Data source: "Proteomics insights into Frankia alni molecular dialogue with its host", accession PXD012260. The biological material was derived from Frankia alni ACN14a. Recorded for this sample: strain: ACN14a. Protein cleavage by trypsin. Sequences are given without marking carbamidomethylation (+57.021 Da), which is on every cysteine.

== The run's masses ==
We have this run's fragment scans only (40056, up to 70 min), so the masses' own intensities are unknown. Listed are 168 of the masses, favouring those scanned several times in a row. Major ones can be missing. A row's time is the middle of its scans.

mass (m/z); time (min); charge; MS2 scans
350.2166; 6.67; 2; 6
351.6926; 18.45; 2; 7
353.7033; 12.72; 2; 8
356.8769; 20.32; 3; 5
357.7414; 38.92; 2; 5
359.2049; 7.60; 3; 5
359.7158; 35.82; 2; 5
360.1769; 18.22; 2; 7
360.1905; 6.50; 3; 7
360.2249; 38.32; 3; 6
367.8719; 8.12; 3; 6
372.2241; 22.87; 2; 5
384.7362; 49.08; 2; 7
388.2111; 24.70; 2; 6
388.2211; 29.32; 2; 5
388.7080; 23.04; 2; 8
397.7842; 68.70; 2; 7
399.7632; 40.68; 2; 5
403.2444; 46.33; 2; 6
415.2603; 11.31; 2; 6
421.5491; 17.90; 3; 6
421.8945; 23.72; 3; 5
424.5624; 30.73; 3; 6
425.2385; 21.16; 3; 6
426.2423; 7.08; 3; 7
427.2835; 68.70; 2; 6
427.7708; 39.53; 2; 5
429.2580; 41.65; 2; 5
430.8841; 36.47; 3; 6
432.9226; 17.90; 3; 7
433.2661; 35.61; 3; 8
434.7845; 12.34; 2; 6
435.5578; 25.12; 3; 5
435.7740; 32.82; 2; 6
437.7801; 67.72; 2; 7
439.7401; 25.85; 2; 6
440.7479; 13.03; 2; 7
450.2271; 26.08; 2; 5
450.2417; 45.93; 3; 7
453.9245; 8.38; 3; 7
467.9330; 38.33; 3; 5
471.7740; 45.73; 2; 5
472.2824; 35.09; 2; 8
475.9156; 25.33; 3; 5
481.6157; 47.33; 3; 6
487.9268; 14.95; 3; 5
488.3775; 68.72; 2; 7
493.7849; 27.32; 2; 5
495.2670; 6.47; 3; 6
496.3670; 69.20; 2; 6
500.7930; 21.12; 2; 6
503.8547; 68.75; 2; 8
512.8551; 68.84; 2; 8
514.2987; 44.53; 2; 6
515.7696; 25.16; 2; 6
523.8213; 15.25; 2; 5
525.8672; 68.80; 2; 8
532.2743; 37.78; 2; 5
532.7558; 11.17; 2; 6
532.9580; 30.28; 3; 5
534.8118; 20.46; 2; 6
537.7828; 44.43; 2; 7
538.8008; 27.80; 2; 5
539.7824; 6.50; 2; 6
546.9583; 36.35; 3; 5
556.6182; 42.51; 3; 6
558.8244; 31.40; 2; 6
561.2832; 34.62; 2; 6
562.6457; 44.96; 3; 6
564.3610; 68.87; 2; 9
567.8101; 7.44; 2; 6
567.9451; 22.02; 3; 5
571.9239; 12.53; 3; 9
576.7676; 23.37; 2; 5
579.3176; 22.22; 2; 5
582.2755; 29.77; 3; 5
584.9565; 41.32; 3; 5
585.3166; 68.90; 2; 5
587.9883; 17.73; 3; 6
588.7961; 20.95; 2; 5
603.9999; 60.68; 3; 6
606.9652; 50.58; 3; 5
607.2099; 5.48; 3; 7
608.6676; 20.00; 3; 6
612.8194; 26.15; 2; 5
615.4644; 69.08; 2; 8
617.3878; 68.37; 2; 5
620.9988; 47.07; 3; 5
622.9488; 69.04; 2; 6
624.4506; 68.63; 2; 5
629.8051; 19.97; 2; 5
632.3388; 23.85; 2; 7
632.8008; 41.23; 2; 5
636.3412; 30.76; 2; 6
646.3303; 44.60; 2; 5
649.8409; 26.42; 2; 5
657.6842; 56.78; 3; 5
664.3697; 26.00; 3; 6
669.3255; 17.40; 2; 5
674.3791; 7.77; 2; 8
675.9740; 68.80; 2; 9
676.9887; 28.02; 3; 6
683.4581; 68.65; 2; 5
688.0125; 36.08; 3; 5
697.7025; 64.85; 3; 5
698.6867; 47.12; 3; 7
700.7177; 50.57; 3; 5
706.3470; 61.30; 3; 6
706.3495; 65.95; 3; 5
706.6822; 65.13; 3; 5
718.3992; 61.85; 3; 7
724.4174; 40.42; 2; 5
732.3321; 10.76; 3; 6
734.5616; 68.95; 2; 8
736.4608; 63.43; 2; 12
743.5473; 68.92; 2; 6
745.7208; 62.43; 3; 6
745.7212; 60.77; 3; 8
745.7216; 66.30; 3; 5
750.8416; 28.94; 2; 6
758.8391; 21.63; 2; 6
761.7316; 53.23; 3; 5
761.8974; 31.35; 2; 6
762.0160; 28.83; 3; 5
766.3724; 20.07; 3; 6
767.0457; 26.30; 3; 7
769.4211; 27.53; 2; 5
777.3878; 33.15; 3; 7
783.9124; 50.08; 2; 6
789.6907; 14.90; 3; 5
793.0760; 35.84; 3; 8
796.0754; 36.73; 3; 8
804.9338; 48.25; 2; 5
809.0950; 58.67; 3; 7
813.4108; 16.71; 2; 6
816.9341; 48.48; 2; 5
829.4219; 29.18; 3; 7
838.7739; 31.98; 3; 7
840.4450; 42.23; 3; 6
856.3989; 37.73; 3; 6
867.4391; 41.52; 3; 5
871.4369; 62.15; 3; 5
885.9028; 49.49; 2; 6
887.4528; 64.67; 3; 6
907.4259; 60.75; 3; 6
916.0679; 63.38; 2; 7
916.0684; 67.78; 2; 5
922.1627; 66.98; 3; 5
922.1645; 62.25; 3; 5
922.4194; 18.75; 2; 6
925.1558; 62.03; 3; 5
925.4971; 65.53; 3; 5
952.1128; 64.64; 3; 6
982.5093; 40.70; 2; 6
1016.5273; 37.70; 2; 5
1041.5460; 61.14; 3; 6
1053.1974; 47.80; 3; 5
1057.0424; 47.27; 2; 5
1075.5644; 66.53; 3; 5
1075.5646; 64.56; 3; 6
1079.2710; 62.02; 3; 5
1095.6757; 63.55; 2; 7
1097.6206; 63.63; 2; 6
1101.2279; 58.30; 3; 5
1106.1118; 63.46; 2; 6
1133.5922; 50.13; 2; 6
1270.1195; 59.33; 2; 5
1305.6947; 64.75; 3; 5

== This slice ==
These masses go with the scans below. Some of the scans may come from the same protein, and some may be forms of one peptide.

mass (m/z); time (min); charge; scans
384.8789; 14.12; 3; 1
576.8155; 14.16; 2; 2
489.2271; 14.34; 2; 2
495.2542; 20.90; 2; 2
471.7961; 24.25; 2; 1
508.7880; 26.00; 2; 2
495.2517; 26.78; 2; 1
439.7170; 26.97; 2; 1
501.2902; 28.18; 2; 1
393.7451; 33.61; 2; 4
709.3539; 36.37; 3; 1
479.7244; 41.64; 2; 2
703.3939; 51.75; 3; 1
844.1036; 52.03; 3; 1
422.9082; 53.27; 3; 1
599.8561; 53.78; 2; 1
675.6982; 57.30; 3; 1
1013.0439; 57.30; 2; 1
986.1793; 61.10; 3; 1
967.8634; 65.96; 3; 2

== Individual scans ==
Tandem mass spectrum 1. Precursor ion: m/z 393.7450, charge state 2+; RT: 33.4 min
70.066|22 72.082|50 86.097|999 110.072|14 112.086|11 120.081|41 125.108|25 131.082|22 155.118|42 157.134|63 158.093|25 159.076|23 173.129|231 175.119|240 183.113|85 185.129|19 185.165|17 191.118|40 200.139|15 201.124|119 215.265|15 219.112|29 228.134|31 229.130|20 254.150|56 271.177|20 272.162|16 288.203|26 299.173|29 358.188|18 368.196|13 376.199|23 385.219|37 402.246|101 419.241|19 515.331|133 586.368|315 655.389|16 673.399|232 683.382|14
Peak identities:
- 175.12: y1 +R
- 288.20: y2 +I
- 402.25: y3 +N
- 515.33: y4 +L
- 586.37: y5 +A
- 673.40: y6 +S
- 201.12: b2 +LS
- 272.16: b3 +A
- 158.09: y1-NH3
- 271.18: y2-NH3
- 385.22: y3-NH3
- 655.39: y6-H2O
- 183.11: b2-H2O
- 254.15: b3-H2O
- 173.13: a2
- 131.08: int. SA-CO
- 157.13: int. AL-CO
- 159.08: int. SA
- 185.13: int. AL
- 200.14: int. LN-CO
- 228.13: int. LN
- 299.17: int. ALN
- 86.10: imm. L/I
- 112.09: imm. R-NH3
Candidate: LSALNIR
Estimated confidence: 0.99
Also possible: n/a
Protein: Sugar-phosphate dehydrogenase (FRAAL4438, Q0RHE9)

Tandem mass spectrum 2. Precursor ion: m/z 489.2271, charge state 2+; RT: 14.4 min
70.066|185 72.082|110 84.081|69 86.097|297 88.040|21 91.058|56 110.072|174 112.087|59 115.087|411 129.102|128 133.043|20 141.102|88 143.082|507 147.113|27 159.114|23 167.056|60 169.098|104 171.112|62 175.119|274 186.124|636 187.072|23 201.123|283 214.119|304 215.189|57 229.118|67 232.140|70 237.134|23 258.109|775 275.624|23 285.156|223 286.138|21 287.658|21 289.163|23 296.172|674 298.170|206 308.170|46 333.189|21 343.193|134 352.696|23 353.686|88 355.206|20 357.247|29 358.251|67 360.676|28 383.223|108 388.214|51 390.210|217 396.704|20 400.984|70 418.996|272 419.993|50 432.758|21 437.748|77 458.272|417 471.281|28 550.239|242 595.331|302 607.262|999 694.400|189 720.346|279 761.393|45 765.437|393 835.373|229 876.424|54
Peak identities:
- 175.12: y1 +R
- 232.14: y2 +G
- 333.19: y3 +T
- 390.21: y4 +G
- 550.24: y5 +C
- 275.62: y5++
- 607.26: y6 +G
- 720.35: y7 +L
- 360.68: y7++
- 835.37: y8 +D
- 143.08: b2 +AA
- 258.11: b3 +D
- 115.09: a2
- 171.11: int. LG
- 187.07: int. AD
- 201.12: int. DL-CO
- 229.12: int. DL
- 286.14: int. DLG
- 86.10: imm. L/I
- 88.04: imm. D
- 112.09: imm. R-NH3
- 133.04: imm. C(cam)
Candidate: AADLGCGTGR
Estimated confidence: 0.99
Also possible: n/a
Protein: Methyltransferase type 11 domain-containing protein (FRAAL6791, Q0RAX6)

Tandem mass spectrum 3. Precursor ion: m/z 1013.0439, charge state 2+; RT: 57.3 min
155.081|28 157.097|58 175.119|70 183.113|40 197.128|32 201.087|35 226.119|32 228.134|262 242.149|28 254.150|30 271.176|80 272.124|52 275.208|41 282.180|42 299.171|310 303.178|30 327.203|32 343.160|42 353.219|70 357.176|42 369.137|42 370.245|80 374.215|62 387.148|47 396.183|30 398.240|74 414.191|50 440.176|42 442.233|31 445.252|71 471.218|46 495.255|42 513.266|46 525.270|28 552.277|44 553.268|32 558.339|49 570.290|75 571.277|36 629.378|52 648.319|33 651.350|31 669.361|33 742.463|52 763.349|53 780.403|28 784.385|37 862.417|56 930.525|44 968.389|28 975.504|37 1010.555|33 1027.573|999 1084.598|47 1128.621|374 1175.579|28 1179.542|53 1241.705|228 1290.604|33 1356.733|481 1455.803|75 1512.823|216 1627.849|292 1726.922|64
Peak identities:
- 175.12: y1 +R
- 303.18: y2 +Q
- 374.22: y3 +A
- 445.25: y4 +A
- 558.34: y5 +L
- 629.38: y6 +A
- 742.46: y7 +L
- 930.53: y9 +GM
- 1027.57: y10 +P
- 1128.62: y11 +T
- 1241.71: y12 +L
- 1356.73: y13 +D
- 1455.80: y14 +V
- 1512.82: y15 +G
- 1627.85: y16 +D
- 1726.92: y17 +V
- 157.10: b2 +GV
- 228.13: b3 +A
- 299.17: b4 +A
- 398.24: b5 +V
- 513.27: b6 +D
- 570.29: b7 +G
- 669.36: b8 +V
- 784.39: b9 +D
- 1010.56: y10-NH3
- 495.26: b6-H2O
- 552.28: b7-H2O
- 651.35: b8-H2O
- 271.18: a4
- 370.25: a5
- 155.08: int. PG
- 242.15: int. VAA
- 272.12: int. VDG
- 327.20: int. ALAA
- 343.16: int. AVDG
- 357.18: int. AAVD
Candidate: GVAAVDGVDLTPGMLALAAQR
Estimated confidence: 0.99
Also possible: n/a
Protein: Methyltransferase type 11 domain-containing protein (FRAAL6791, Q0RAX6)

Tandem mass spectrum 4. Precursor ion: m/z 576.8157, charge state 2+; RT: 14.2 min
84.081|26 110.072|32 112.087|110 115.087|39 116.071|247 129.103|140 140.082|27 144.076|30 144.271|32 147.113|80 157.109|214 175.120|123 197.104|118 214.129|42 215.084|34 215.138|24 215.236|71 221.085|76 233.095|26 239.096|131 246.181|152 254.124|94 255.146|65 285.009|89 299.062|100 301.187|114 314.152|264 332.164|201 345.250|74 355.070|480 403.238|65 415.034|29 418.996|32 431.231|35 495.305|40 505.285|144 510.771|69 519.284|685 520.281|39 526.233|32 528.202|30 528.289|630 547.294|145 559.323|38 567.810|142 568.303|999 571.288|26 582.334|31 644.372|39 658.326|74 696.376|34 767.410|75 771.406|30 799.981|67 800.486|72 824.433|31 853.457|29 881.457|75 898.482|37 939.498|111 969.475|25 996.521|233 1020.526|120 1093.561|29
Peak identities:
- 116.07: y1 +P
- 571.29: y7
- 658.33: y8 +S
- 771.41: y9 +L
- 939.50: y11 +PA
- 996.52: y12 +G
- 214.13: b2 +RG
- 495.31: b5 +PAL
- 582.33: b6 +S
- 696.38: b8 +GG
- 767.41: b9 +A
- 824.43: b10 +G
- 881.46: b11 +G
- 519.28: b12++ +R
- 255.15: y2-NH3
- 197.10: b2-NH3
- 1020.53: b12-NH3
- 510.77: b12-NH3++
- 853.46: a11
- 567.81: parent-H2O++
- 568.30: parent-NH3++
- 112.09: imm. R-NH3
Candidate: RGPALSGGAGGRP
Estimated confidence: 0.99
Also possible: n/a
Protein: Methyltransferase type 11 domain-containing protein (FRAAL6791, Q0RAX6)

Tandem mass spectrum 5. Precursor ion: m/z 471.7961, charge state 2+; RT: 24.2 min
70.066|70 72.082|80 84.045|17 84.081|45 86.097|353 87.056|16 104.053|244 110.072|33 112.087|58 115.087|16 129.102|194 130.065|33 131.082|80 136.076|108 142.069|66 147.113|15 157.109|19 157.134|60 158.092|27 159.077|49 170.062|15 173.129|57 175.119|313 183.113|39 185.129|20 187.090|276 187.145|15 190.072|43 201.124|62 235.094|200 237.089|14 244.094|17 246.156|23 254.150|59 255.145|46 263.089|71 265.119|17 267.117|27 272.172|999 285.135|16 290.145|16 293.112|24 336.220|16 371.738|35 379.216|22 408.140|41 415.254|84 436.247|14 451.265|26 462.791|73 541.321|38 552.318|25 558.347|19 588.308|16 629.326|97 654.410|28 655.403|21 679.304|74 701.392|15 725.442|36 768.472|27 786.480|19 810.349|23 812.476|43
Compared with scan 1, this peptide measures about 156.10 Da heavier. Shared peaks include scan 1's b2 and y1. Shifted by that mass: that scan's y3 to 558.35 (y4 here).
Peak identities:
- 175.12: y1 +R
- 558.35: y4 +NIR
- 336.22: y5++ +L
- 371.74: y6++ +A
- 415.25: y7++ +S
- 201.12: b2 +LS
- 768.47: b7
- 157.11: y1-H2O
- 158.09: y1-NH3
- 541.32: y4-NH3
- 654.41: y5-NH3
- 725.44: y6-NH3
- 812.48: y7-NH3
- 183.11: b2-H2O
- 254.15: b3-H2O
- 173.13: a2
- 462.79: parent-H2O++
- 86.10: imm. L/I
- 87.06: imm. N
- 112.09: imm. R-NH3
Candidate: LSALNIRR
Estimated confidence: 0.99
Also possible: n/a
Protein: Sugar-phosphate dehydrogenase (FRAAL4438, Q0RHE9)

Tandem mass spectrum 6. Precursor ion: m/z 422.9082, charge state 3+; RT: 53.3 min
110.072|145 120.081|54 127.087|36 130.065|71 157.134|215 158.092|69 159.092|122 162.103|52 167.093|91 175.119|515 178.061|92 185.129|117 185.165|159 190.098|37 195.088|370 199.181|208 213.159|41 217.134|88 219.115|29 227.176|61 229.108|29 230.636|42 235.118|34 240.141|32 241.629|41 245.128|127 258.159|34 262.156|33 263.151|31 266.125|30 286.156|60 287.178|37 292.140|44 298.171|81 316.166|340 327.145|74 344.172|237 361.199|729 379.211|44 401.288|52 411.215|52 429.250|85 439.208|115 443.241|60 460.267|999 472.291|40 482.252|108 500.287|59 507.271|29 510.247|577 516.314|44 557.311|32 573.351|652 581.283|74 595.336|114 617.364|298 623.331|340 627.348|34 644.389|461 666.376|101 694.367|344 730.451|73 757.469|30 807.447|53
Peak identities:
- 175.12: y1 +R
- 361.20: y2 +W
- 460.27: y3 +V
- 230.64: y3++
- 573.35: y4 +L
- 287.18: y4++
- 644.39: y5 +A
- 757.47: y6 +L
- 195.09: b2 +GH
- 292.14: b3 +P
- 439.21: b4 +F
- 510.25: b5 +A
- 623.33: b6 +L
- 694.37: b7 +A
- 807.45: b8 +L
- 158.09: y1-NH3
- 344.17: y2-NH3
- 443.24: y3-NH3
- 167.09: a2
- 411.22: a4
- 482.25: a5
- 595.34: a6
- 666.38: a7
- 157.13: int. AL-CO
- 185.13: int. AL
- 185.17: int. LV-CO
- 213.16: int. LV
- 217.13: int. PF-CO
- 235.12: int. HP
- 245.13: int. PF
- 258.16: int. VW-CO
- 286.16: int. VW
- 316.17: int. PFA
- 429.25: int. PFAL
- 500.29: int. PFALA
- 110.07: imm. H
- 120.08: imm. F
- 159.09: imm. W
Candidate: GHPFALALVWR
Estimated confidence: 0.99
Also possible: n/a
Protein: Methyltransferase type 11 domain-containing protein (FRAAL6791, Q0RAX6)

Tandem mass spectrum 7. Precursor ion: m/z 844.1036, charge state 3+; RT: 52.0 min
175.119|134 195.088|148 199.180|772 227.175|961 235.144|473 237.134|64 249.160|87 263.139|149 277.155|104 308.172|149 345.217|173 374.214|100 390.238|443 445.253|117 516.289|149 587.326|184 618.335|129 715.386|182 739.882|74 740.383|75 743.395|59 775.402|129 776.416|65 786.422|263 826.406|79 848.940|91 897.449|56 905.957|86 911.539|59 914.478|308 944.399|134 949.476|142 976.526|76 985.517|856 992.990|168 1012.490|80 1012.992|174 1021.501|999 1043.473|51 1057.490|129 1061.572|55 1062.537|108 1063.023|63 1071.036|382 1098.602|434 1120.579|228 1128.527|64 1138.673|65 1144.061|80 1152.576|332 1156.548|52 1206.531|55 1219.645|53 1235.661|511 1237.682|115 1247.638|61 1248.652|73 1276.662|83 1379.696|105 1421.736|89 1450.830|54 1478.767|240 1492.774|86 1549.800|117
Peak identities:
- 175.12: y1 +R
- 374.21: y3 +AQ
- 445.25: y4 +A
- 516.29: y5 +A
- 587.33: y6 +A
- 715.39: y7 +Q
- 786.42: y8 +A
- 914.48: y9 +Q
- 985.52: y10 +A
- 1098.60: y11 +I
- 1235.66: y12 +H
- 618.34: y12++
- 1421.74: y13 +W
- 1478.77: y14 +G
- 739.88: y14++
- 1549.80: y15 +A
- 775.40: y15++
- 848.94: y16++ +F
- 905.96: y17++ +N
- 949.48: y18++ +S
- 992.99: y19++ +S
- 1021.50: y20++ +G
- 1071.04: y21++ +V
- 1152.58: y22++ +Y
- 227.18: b2 +IL
- 390.24: b3 +Y
- 897.45: y9-NH3
- 1012.49: y20-H2O++
- 1012.99: y20-NH3++
- 1144.06: y22-NH3++
- 199.18: a2
- 235.14: int. YV-CO
- 249.16: int. LY-CO
- 263.14: int. YV
- 277.16: int. LY
- 740.38: y14++ 13C
Candidate: ILYVGSSNFAGWHIAQAQAAAAQR
Estimated confidence: 0.99
Also possible: n/a
Protein: Sugar-phosphate dehydrogenase (FRAAL4438, Q0RHE9)

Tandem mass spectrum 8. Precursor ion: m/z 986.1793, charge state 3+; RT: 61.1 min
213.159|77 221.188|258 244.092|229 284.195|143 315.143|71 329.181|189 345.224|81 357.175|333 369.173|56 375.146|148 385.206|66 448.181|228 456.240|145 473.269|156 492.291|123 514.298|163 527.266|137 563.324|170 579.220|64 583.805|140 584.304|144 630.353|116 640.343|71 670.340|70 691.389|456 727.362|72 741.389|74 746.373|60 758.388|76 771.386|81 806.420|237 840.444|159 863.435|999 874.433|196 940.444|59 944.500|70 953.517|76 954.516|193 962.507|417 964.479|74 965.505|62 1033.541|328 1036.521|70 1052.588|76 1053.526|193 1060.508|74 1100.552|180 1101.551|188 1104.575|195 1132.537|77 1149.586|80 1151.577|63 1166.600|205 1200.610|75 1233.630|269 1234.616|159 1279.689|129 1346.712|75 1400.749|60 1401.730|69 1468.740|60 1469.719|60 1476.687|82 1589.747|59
Peak identities:
- 345.22: y3 +GIR
- 492.29: y4 +F
- 563.32: y5 +A
- 691.39: y7 +GA
- 806.42: y8 +D
- 863.44: y9 +G
- 962.51: y10 +V
- 1033.54: y11 +A
- 1104.58: y12 +A
- 1233.63: y13 +E
- 1346.71: y14 +I
- 244.09: b3 +DAG
- 357.18: b4 +I
- 456.24: b5 +V
- 670.34: b7 +DV
- 727.36: b8 +G
- 840.44: b9 +I
- 953.52: b10 +I
- 1052.59: b11 +V
- 944.50: y10-H2O
- 329.18: a4
- 213.16: int. IV
- 284.20: int. GII
- 385.21: int. GIVD
Candidate: DAGIVDVGIIVGETAAEIEAAVGDGAAFGIR
Estimated confidence: 0.99
Also possible: n/a
Protein: Glucose-1-phosphate thymidylyltransferase (dTDP-glucose synthase) (dTDP-glucose pyrophosphorylase) (Sugar-nucleotidylation enzyme) (FRAAL1228, Q0RRD1)

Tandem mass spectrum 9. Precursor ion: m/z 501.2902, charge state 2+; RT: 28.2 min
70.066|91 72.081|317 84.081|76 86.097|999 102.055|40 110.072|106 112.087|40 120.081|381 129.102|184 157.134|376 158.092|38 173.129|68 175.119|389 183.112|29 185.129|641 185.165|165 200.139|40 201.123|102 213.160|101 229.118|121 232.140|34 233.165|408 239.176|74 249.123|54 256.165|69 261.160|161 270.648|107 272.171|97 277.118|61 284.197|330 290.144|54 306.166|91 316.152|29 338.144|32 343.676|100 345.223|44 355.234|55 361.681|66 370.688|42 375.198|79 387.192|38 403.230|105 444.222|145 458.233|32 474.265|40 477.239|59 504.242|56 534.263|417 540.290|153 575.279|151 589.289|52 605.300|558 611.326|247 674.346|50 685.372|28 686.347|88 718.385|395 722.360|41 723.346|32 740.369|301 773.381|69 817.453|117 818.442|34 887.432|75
Peak identities:
- 175.12: y1 +R
- 477.24: y5
- 534.26: y6 +G
- 605.30: y7 +A
- 718.39: y8 +L
- 817.45: y9 +V
- 185.13: b2 +AL
- 284.20: b3 +V
- 158.09: y1-NH3
- 157.13: a2
- 185.17: int. LV-CO
- 213.16: int. LV
- 72.08: imm. V
- 86.10: imm. L/I
- 112.09: imm. R-NH3
Candidate: ALVLAGGSGTR
Estimated confidence: 0.99
Also possible: n/a
Protein: Glucose-1-phosphate thymidylyltransferase (dTDP-glucose synthase) (dTDP-glucose pyrophosphorylase) (Sugar-nucleotidylation enzyme) (FRAAL1228, Q0RRD1)
Further peaks fit a co-eluting peptide: IAAAKEELVAEAER [z=3] - b3 256.17, y3 375.20, y4 504.24, y5 575.28, y6 674.35

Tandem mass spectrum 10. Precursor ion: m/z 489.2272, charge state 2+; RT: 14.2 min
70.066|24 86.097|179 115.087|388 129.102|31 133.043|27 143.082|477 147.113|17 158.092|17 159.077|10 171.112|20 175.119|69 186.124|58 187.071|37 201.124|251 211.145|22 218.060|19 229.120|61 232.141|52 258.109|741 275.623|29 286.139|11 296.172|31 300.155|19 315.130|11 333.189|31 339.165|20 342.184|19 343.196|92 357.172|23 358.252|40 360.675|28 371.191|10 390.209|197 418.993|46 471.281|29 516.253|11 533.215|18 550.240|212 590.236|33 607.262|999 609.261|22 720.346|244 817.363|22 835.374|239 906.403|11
Same precursor as scan 2 and at about the same time. Recurring here: scan 2's y3, y4, y5, y5++, y6, y7, y7++ and y8.
Peak identities:
- 175.12: y1 +R
- 232.14: y2 +G
- 333.19: y3 +T
- 390.21: y4 +G
- 550.24: y5 +C
- 275.62: y5++
- 607.26: y6 +G
- 720.35: y7 +L
- 360.68: y7++
- 835.37: y8 +D
- 906.40: y9 +A
- 143.08: b2 +AA
- 258.11: b3 +D
- 371.19: b4 +L
- 158.09: y1-NH3
- 533.22: y5-NH3
- 590.24: y6-NH3
- 817.36: y8-H2O
- 115.09: a2
- 343.20: a4
- 159.08: int. GT
- 171.11: int. LG
- 187.07: int. AD
- 201.12: int. DL-CO
- 218.06: int. GC
- 229.12: int. DL
- 286.14: int. DLG
- 300.16: int. ADL
- 86.10: imm. L/I
- 133.04: imm. C(cam)
Candidate: AADLGCGTGR
Estimated confidence: 0.99
Also possible: n/a
Protein: Methyltransferase type 11 domain-containing protein (FRAAL6791, Q0RAX6)

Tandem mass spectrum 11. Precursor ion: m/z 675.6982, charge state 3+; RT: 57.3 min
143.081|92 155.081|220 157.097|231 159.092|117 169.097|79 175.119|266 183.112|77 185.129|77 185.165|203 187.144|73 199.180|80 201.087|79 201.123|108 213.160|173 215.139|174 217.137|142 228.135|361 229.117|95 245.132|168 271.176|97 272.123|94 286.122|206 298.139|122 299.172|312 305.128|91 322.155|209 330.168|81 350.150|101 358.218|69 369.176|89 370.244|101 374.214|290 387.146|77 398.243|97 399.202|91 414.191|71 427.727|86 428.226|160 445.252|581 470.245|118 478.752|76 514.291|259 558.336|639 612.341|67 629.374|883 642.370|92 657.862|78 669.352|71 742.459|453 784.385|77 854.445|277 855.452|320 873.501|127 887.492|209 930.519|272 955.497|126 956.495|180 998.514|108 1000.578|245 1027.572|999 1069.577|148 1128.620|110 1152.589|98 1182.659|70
The same neutral mass as scan 3, at another charge and at about the same time. Recurring here: scan 3's y3, y4, y5, y6, y7, y9, y10 and y11.
Peak identities:
- 175.12: y1 +R
- 374.21: y3 +AQ
- 445.25: y4 +A
- 558.34: y5 +L
- 629.37: y6 +A
- 742.46: y7 +L
- 873.50: y8 +M
- 930.52: y9 +G
- 1027.57: y10 +P
- 514.29: y10++
- 1128.62: y11 +T
- 157.10: b2 +GV
- 228.14: b3 +A
- 299.17: b4 +A
- 398.24: b5 +V
- 669.35: b8 +DGV
- 784.39: b9 +D
- 998.51: b11 +LT
- 1152.59: b13 +PG
- 428.23: y4-NH3
- 612.34: y6-NH3
- 855.45: y17-NH3++
- 271.18: a4
- 370.24: a5
- 143.08: int. AA
- 155.08: int. PG
- 185.13: int. LA
- 187.14: int. LT-CO
- 201.12: int. DL-CO
- 215.14: int. LT
- 217.14: int. ML-CO
- 229.12: int. DL
- 245.13: int. ML
- 272.12: int. VDG
- 286.12: int. PGM
- 330.17: int. DLT
- 470.25: int. PGMLA
Candidate: GVAAVDGVDLTPGMLALAAQR
Estimated confidence: 0.99
Also possible: n/a
Protein: Methyltransferase type 11 domain-containing protein (FRAAL6791, Q0RAX6)

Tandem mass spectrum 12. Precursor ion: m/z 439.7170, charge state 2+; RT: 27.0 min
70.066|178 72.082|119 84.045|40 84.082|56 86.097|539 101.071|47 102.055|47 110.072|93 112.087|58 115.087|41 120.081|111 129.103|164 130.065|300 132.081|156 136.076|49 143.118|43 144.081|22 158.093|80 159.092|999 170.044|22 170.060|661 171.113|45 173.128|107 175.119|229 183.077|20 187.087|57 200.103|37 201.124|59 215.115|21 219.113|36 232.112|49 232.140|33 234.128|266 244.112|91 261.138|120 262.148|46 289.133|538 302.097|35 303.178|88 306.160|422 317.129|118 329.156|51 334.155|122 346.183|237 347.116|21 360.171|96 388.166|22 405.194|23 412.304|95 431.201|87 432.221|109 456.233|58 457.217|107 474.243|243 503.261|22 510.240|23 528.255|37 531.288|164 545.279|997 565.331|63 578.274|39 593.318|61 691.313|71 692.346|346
Peak identities:
- 175.12: y1 +R
- 232.14: y2 +G
- 346.18: y4 +GG
- 474.24: y5 +Q
- 545.28: y6 +A
- 692.35: y7 +F
- 334.16: b2 +WF
- 405.19: b3 +A
- 158.09: y1-NH3
- 215.12: y2-NH3
- 329.16: y4-NH3
- 457.22: y5-NH3
- 528.26: y6-NH3
- 306.16: a2
- 431.20: parent-NH3++
- 200.10: int. AQ
- 219.11: int. FA
- 84.05: imm. Q-NH3
- 101.07: imm. Q
- 112.09: imm. R-NH3
- 120.08: imm. F
- 159.09: imm. W
Candidate: WFAQGGGR
Estimated confidence: 0.99
Also possible: n/a
Protein: Sugar-phosphate dehydrogenase (FRAAL4438, Q0RHE9)

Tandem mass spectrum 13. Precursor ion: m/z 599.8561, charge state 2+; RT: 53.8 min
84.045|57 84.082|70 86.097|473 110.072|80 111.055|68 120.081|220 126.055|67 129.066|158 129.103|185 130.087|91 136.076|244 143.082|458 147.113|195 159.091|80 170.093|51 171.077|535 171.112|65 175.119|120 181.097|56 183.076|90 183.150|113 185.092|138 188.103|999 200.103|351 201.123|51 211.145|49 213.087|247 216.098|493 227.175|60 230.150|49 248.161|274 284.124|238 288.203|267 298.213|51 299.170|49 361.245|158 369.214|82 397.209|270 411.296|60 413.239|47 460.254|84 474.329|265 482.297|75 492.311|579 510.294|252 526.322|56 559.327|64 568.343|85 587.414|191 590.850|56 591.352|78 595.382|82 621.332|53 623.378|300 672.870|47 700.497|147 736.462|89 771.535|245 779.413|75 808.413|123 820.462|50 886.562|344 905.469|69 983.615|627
Peak identities:
- 147.11: y1 +K
- 248.16: y2 +T
- 361.25: y3 +L
- 474.33: y4 +L
- 587.41: y5 +I
- 700.50: y6 +L
- 771.54: y7 +A
- 886.56: y8 +D
- 983.62: y9 +P
- 492.31: y9++
- 216.10: b2 +NT
- 129.10: y1-H2O
- 130.09: y1-NH3
- 230.15: y2-H2O
- 820.46: b8-H2O
- 188.10: a2
- 590.85: parent-H2O++
- 185.09: int. PD-CO
- 213.09: int. PD
- 227.18: int. LI
- 284.12: int. PDA
- 298.21: int. ALI
- 397.21: int. PDAL
- 411.30: int. ALIL
- 413.24: int. DALI
- 510.29: int. PDALI
- 623.38: int. PDALIL
- 84.08: imm. K-NH3
- 86.10: imm. L/I
- 591.35: parent-H2O++ 13C
Candidate: NTPDALILLTK
Estimated confidence: 0.99
Also possible: n/a
Protein: Glucose-1-phosphate thymidylyltransferase (dTDP-glucose synthase) (dTDP-glucose pyrophosphorylase) (Sugar-nucleotidylation enzyme) (FRAAL1228, Q0RRD1)

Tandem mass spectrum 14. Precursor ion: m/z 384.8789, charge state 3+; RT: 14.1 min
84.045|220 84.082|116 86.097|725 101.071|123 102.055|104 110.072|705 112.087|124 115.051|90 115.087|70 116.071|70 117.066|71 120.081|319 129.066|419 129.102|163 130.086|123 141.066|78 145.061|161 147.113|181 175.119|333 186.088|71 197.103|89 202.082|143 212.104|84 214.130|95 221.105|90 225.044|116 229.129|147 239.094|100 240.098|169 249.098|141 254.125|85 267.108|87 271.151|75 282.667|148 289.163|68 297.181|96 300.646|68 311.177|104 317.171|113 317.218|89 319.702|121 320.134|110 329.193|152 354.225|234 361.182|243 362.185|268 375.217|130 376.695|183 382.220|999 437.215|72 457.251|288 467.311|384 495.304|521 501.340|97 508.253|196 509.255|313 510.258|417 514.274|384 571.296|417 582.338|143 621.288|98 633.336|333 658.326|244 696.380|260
The same neutral mass as scan 4, in a different charge state and at about the same time. Shared peaks include scan 4's b2, b5, b6, b8, y1, y7 and y8.
Peak identities:
- 116.07: y1 +P
- 329.19: y3 +GR
- 457.25: y5 +AG
- 229.13: y5++
- 514.27: y6 +G
- 571.30: y7 +G
- 658.33: y8 +S
- 214.13: b2 +RG
- 382.22: b4 +PA
- 495.30: b5 +L
- 582.34: b6 +S
- 696.38: b8 +GG
- 197.10: b2-NH3
- 282.67: b6-H2O++
- 354.23: a4
- 467.31: a5
- 186.09: int. GGA
- 202.08: int. SGG
- 271.15: int. GGR
- 86.10: imm. L/I
- 112.09: imm. R-NH3
Candidate: RGPALSGGAGGRP
Estimated confidence: 0.99
Also possible: n/a
Protein: Methyltransferase type 11 domain-containing protein (FRAAL6791, Q0RAX6)

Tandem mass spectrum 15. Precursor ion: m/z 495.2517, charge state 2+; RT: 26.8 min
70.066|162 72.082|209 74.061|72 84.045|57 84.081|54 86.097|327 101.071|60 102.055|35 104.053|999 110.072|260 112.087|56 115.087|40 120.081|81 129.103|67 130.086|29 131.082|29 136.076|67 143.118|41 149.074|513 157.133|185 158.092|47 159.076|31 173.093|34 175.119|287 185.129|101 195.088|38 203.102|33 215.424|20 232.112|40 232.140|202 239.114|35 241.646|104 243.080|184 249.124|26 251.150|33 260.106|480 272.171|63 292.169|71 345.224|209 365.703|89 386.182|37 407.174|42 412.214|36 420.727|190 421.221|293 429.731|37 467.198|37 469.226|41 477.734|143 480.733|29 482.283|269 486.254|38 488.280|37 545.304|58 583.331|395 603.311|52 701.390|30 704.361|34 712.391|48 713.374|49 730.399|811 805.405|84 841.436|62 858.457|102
Peak identities:
- 175.12: y1 +R
- 232.14: y2 +G
- 345.22: y3 +L
- 482.28: y4 +H
- 241.65: y4++
- 583.33: y5 +T
- 292.17: y5++
- 730.40: y6 +F
- 365.70: y6++
- 858.46: y7 +Q
- 429.73: y7++
- 260.11: b2 +MQ
- 407.17: b3 +F
- 158.09: y1-NH3
- 712.39: y6-H2O
- 713.37: y6-NH3
- 841.44: y7-NH3
- 420.73: y7-H2O++
- 421.22: y7-NH3++
- 243.08: b2-NH3
- 232.11: a2
- 239.11: int. TH
- 249.12: int. FT
- 251.15: int. HL
- 386.18: int. FTH
- 74.06: imm. T
- 84.05: imm. Q-NH3
- 86.10: imm. L/I
- 101.07: imm. Q
- 104.05: imm. M
- 110.07: imm. H
- 112.09: imm. R-NH3
- 120.08: imm. F
Candidate: MQFTHLGR
Estimated confidence: 0.99
Also possible: n/a
Protein: Sugar-phosphate dehydrogenase (FRAAL4438, Q0RHE9)

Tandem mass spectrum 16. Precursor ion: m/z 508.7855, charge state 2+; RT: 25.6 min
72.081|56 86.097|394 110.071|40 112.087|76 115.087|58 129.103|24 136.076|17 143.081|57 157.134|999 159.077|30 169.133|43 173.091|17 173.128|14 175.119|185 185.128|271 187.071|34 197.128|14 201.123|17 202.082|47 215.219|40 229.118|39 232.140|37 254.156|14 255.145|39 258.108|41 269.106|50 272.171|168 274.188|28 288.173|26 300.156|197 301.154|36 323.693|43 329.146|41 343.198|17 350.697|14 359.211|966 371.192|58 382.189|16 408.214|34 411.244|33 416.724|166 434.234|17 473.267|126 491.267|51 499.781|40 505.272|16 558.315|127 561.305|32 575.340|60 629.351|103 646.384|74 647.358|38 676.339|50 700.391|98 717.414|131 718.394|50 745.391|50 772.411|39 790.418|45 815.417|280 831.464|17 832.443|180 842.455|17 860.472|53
Peak identities:
- 175.12: y1 +R
- 272.17: y2 +P
- 575.34: y4 +FR
- 288.17: y4++
- 646.38: y5 +A
- 323.69: y5++
- 717.41: y6 +A
- 359.21: y6++
- 832.44: y7 +D
- 416.72: y7++
- 473.27: y8++ +I
- 185.13: b2 +AI
- 300.16: b3 +D
- 371.19: b4 +A
- 842.46: b8
- 255.15: y2-NH3
- 411.24: y3-NH3
- 558.32: y4-NH3
- 629.35: y5-NH3
- 700.39: y6-NH3
- 350.70: y6-NH3++
- 815.42: y7-NH3
- 408.21: y7-NH3++
- 157.13: a2
- 343.20: a4
- 499.78: parent-H2O++
- 115.09: int. AA-CO
- 143.08: int. AA
- 159.08: int. DA-CO
- 187.07: int. DA
- 201.12: int. ID-CO
- 229.12: int. ID
- 258.11: int. DAA
- 86.10: imm. L/I
- 112.09: imm. R-NH3
Candidate: AIDAAFRPR
Estimated confidence: 0.99
Also possible: n/a
Protein: Histidine triad (HIT) protein (FRAAL5105, Q0RFJ8)

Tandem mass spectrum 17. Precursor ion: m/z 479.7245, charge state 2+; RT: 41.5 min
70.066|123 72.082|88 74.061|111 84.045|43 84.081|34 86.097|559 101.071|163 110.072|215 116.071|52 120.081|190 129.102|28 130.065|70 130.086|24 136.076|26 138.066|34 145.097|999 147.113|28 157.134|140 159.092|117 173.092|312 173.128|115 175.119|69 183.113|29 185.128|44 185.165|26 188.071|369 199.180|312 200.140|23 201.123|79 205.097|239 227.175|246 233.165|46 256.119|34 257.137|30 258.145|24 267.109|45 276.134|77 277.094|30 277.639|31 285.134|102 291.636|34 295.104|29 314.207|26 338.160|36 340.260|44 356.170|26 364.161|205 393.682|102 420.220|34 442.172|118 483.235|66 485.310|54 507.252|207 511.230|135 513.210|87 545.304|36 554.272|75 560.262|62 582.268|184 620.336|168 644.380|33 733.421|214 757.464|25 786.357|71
Peak identities:
- 205.10: y1 +W
- 276.13: y2 +A
- 560.26: y4 +HF
- 786.36: y6 +PE
- 393.68: y6++
- 173.09: b2 +TA
- 74.06: a1
- 145.10: a2
- 356.17: int. HFA
- 364.16: int. PEH
- 511.23: int. PEHF
- 582.27: int. PEHFA
- 70.07: imm. P
- 84.05: imm. E-H2O
- 110.07: imm. H
- 120.08: imm. F
- 159.09: imm. W
Candidate: TAPEHFAW
Estimated confidence: 0.98
Also possible: n/a
Protein: Sugar-phosphate dehydrogenase (FRAAL4438, Q0RHE9)

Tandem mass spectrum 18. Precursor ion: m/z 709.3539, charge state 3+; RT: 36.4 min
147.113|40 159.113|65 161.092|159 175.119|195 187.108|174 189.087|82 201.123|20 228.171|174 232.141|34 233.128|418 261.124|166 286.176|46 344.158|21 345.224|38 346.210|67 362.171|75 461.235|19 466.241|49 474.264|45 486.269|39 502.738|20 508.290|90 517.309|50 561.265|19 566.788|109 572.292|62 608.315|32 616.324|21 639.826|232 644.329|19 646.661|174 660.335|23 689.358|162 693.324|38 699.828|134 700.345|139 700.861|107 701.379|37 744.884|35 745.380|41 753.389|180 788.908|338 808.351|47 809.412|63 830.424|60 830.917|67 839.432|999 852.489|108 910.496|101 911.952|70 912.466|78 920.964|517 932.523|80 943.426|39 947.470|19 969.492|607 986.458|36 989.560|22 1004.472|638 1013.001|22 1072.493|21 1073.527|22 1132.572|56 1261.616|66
Peak identities:
- 175.12: y1 +R
- 517.31: y5
- 809.41: y7 +YE
- 639.83: y11++
- 689.36: y12++ +V
- 753.39: y13++ +Q
- 788.91: y14++ +A
- 839.43: y15++ +T
- 920.96: y16++ +Y
- 969.49: y17++ +P
- 646.66: y17+++
- 1013.00: y18++ +S
- 189.09: b2 +TS
- 1261.62: y11-NH3
- 830.42: y15-H2O++
- 830.92: y15-NH3++
- 911.95: y16-H2O++
- 161.09: a2
- 233.13: int. PY-CO
- 261.12: int. PY
- 344.16: int. PYT-H2O
- 362.17: int. PYT
- 561.27: int. PYTAQ
- 660.34: int. PYTAQV
Candidate: TSPYTAQVPTRDYELAGTR
Estimated confidence: 0.99
Also possible: n/a
Protein: Uncharacterized protein (FRAAL0696, Q0RST9)

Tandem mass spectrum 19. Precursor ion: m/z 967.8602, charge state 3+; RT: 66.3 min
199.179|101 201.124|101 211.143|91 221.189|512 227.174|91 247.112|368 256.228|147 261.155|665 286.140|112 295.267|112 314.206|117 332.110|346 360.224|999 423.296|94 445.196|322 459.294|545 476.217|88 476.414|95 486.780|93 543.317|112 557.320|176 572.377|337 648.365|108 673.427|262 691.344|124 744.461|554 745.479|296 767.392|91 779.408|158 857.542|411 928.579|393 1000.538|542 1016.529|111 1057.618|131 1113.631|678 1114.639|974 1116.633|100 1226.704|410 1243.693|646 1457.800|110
Peak identities: none made
Candidate: not identified
A peptide near this m/z would explain some peaks: VM[Oxidation]QTSKPLVIISEDVEGEALATLVVNK [z=3] - b2 247.11, y2 261.16, y3 360.22, y4 459.29, b4 476.22, y5 572.38, y6 673.43, b6 691.34, y7 744.46, y8 857.54, y9 928.58, b10 1113.63, y12 1243.69

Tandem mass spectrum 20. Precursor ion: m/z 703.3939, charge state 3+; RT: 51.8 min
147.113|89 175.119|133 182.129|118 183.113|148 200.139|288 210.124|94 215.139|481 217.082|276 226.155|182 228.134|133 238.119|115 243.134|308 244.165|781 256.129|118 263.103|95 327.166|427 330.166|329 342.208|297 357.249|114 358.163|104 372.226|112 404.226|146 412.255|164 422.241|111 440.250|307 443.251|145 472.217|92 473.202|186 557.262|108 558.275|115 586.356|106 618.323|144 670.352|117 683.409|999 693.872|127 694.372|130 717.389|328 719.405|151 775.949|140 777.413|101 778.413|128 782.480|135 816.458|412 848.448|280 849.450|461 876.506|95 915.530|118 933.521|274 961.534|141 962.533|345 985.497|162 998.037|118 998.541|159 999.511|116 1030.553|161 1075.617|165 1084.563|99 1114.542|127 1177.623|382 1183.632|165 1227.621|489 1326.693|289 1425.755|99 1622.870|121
Peak identities:
- 147.11: y1 +K
- 244.17: y2 +P
- 357.25: y3 +L
- 586.36: y6 +SAA
- 683.41: y7 +P
- 342.21: y7++
- 782.48: y8 +V
- 719.41: y14++
- 775.95: y15++ +I
- 933.52: y18++ +DSL
- 998.04: y19++ +E
- 243.13: b2 +IE
- 358.16: b3 +D
- 558.28: b5 +SL
- 999.51: b9
- 1227.62: b11 +VE
- 1326.69: b12 +V
- 1425.76: b13 +V
- 226.16: y2-H2O
- 215.14: a2
- 330.17: a3
- 238.12: int. PSA-H2O
- 256.13: int. PSA
- 327.17: int. PSAA
- 440.25: int. PSAAL
- 998.54: y19++ 13C
Candidate: IEDSLIGRDVEVVPSAALPK
Estimated confidence: 0.99
Also possible: n/a
Protein: Glucose-1-phosphate thymidylyltransferase (dTDP-glucose synthase) (dTDP-glucose pyrophosphorylase) (Sugar-nucleotidylation enzyme) (FRAAL1228, Q0RRD1)

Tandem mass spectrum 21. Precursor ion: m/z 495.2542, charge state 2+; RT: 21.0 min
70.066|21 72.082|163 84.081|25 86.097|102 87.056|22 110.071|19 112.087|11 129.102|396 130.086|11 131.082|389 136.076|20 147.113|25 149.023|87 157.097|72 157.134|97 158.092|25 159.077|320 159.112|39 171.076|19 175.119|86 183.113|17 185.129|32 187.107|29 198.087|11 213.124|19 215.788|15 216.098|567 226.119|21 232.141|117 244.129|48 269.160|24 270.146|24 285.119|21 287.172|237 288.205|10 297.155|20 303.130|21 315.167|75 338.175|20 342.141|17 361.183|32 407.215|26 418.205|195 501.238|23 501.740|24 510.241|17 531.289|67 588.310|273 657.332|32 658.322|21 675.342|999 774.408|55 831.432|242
Peak identities:
- 175.12: y1 +R
- 232.14: y2 +G
- 361.18: y3 +E
- 418.21: y4 +G
- 531.29: y5 +L
- 588.31: y6 +G
- 675.34: y7 +S
- 338.18: y7++
- 774.41: y8 +V
- 831.43: y9 +G
- 159.08: b2 +SA
- 216.10: b3 +G
- 315.17: b4 +V
- 158.09: y1-NH3
- 657.33: y7-H2O
- 658.32: y7-NH3
- 407.22: y9-H2O++
- 198.09: b3-H2O
- 297.16: b4-H2O
- 131.08: a2
- 287.17: a4
- 129.10: int. GV-CO
- 157.10: int. GV
- 159.11: int. VS-CO
- 187.11: int. VS
- 226.12: int. GVS-H2O
- 244.13: int. GVS
- 72.08: imm. V
- 86.10: imm. L/I
- 112.09: imm. R-NH3
Candidate: SAGVSGLGEGR
Estimated confidence: 0.99
Also possible: n/a
Protein: Sugar-phosphate dehydrogenase (FRAAL4438, Q0RHE9)

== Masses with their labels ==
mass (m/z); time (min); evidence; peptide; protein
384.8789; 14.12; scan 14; RGPALSGGAGGRP; Methyltransferase type 11 domain-containing protein (Q0RAX6)
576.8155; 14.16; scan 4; RGPALSGGAGGRP; Methyltransferase type 11 domain-containing protein (Q0RAX6)
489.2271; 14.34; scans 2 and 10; AADLGCGTGR; Methyltransferase type 11 domain-containing protein (Q0RAX6)
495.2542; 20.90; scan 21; SAGVSGLGEGR; Sugar-phosphate dehydrogenase (Q0RHE9)
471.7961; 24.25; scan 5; LSALNIRR; Sugar-phosphate dehydrogenase (Q0RHE9)
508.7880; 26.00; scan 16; AIDAAFRPR; Histidine triad (HIT) protein (Q0RFJ8)
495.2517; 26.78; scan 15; MQFTHLGR; Sugar-phosphate dehydrogenase (Q0RHE9)
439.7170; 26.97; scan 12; WFAQGGGR; Sugar-phosphate dehydrogenase (Q0RHE9)
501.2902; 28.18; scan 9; ALVLAGGSGTR; Glucose-1-phosphate thymidylyltransferase (dTDP-glucose synthase) (dTDP-glucose pyrophosphorylase) (Sugar-nucleotidylation enzyme) (Q0RRD1)
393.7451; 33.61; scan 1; LSALNIR; Sugar-phosphate dehydrogenase (Q0RHE9)
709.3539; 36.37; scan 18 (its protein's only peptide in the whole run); TSPYTAQVPTRDYELAGTR; Uncharacterized protein (Q0RST9) (rests on one peptide)
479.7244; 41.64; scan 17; TAPEHFAW; Sugar-phosphate dehydrogenase (Q0RHE9)
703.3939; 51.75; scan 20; IEDSLIGRDVEVVPSAALPK; Glucose-1-phosphate thymidylyltransferase (dTDP-glucose synthase) (dTDP-glucose pyrophosphorylase) (Sugar-nucleotidylation enzyme) (Q0RRD1)
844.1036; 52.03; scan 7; ILYVGSSNFAGWHIAQAQAAAAQR; Sugar-phosphate dehydrogenase (Q0RHE9)
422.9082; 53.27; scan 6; GHPFALALVWR; Methyltransferase type 11 domain-containing protein (Q0RAX6)
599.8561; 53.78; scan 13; NTPDALILLTK; Glucose-1-phosphate thymidylyltransferase (dTDP-glucose synthase) (dTDP-glucose pyrophosphorylase) (Sugar-nucleotidylation enzyme) (Q0RRD1)
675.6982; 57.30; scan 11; GVAAVDGVDLTPGMLALAAQR; Methyltransferase type 11 domain-containing protein (Q0RAX6)
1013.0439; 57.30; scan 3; GVAAVDGVDLTPGMLALAAQR; Methyltransferase type 11 domain-containing protein (Q0RAX6)
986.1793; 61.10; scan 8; DAGIVDVGIIVGETAAEIEAAVGDGAAFGIR; Glucose-1-phosphate thymidylyltransferase (dTDP-glucose synthase) (dTDP-glucose pyrophosphorylase) (Sugar-nucleotidylation enzyme) (Q0RRD1)
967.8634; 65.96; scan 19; unassigned; -

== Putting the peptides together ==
- Scans 1, 5, 7, 12, 15, 17 and 21: 7 peptides of Sugar-phosphate dehydrogenase (FRAAL4438, Q0RHE9). These scans cover residues 1-8, 57-67, 77-84, 107-114, 158-181 and 324-331 of its 331 residues.
- Scans 2, 3, 4, 6, 10, 11 and 14: 4 peptides of Methyltransferase type 11 domain-containing protein (FRAAL6791, Q0RAX6). These scans cover residues 41-50, 59-79 and 206-229 of its 229 residues.
- Scans 8, 9, 13 and 20: 4 peptides of Glucose-1-phosphate thymidylyltransferase (dTDP-glucose synthase) (dTDP-glucose pyrophosphorylase) (Sugar-nucleotidylation enzyme) (FRAAL1228, Q0RRD1). These scans cover residues 25-35, 65-95, 146-156 and 342-361 of its 380 residues.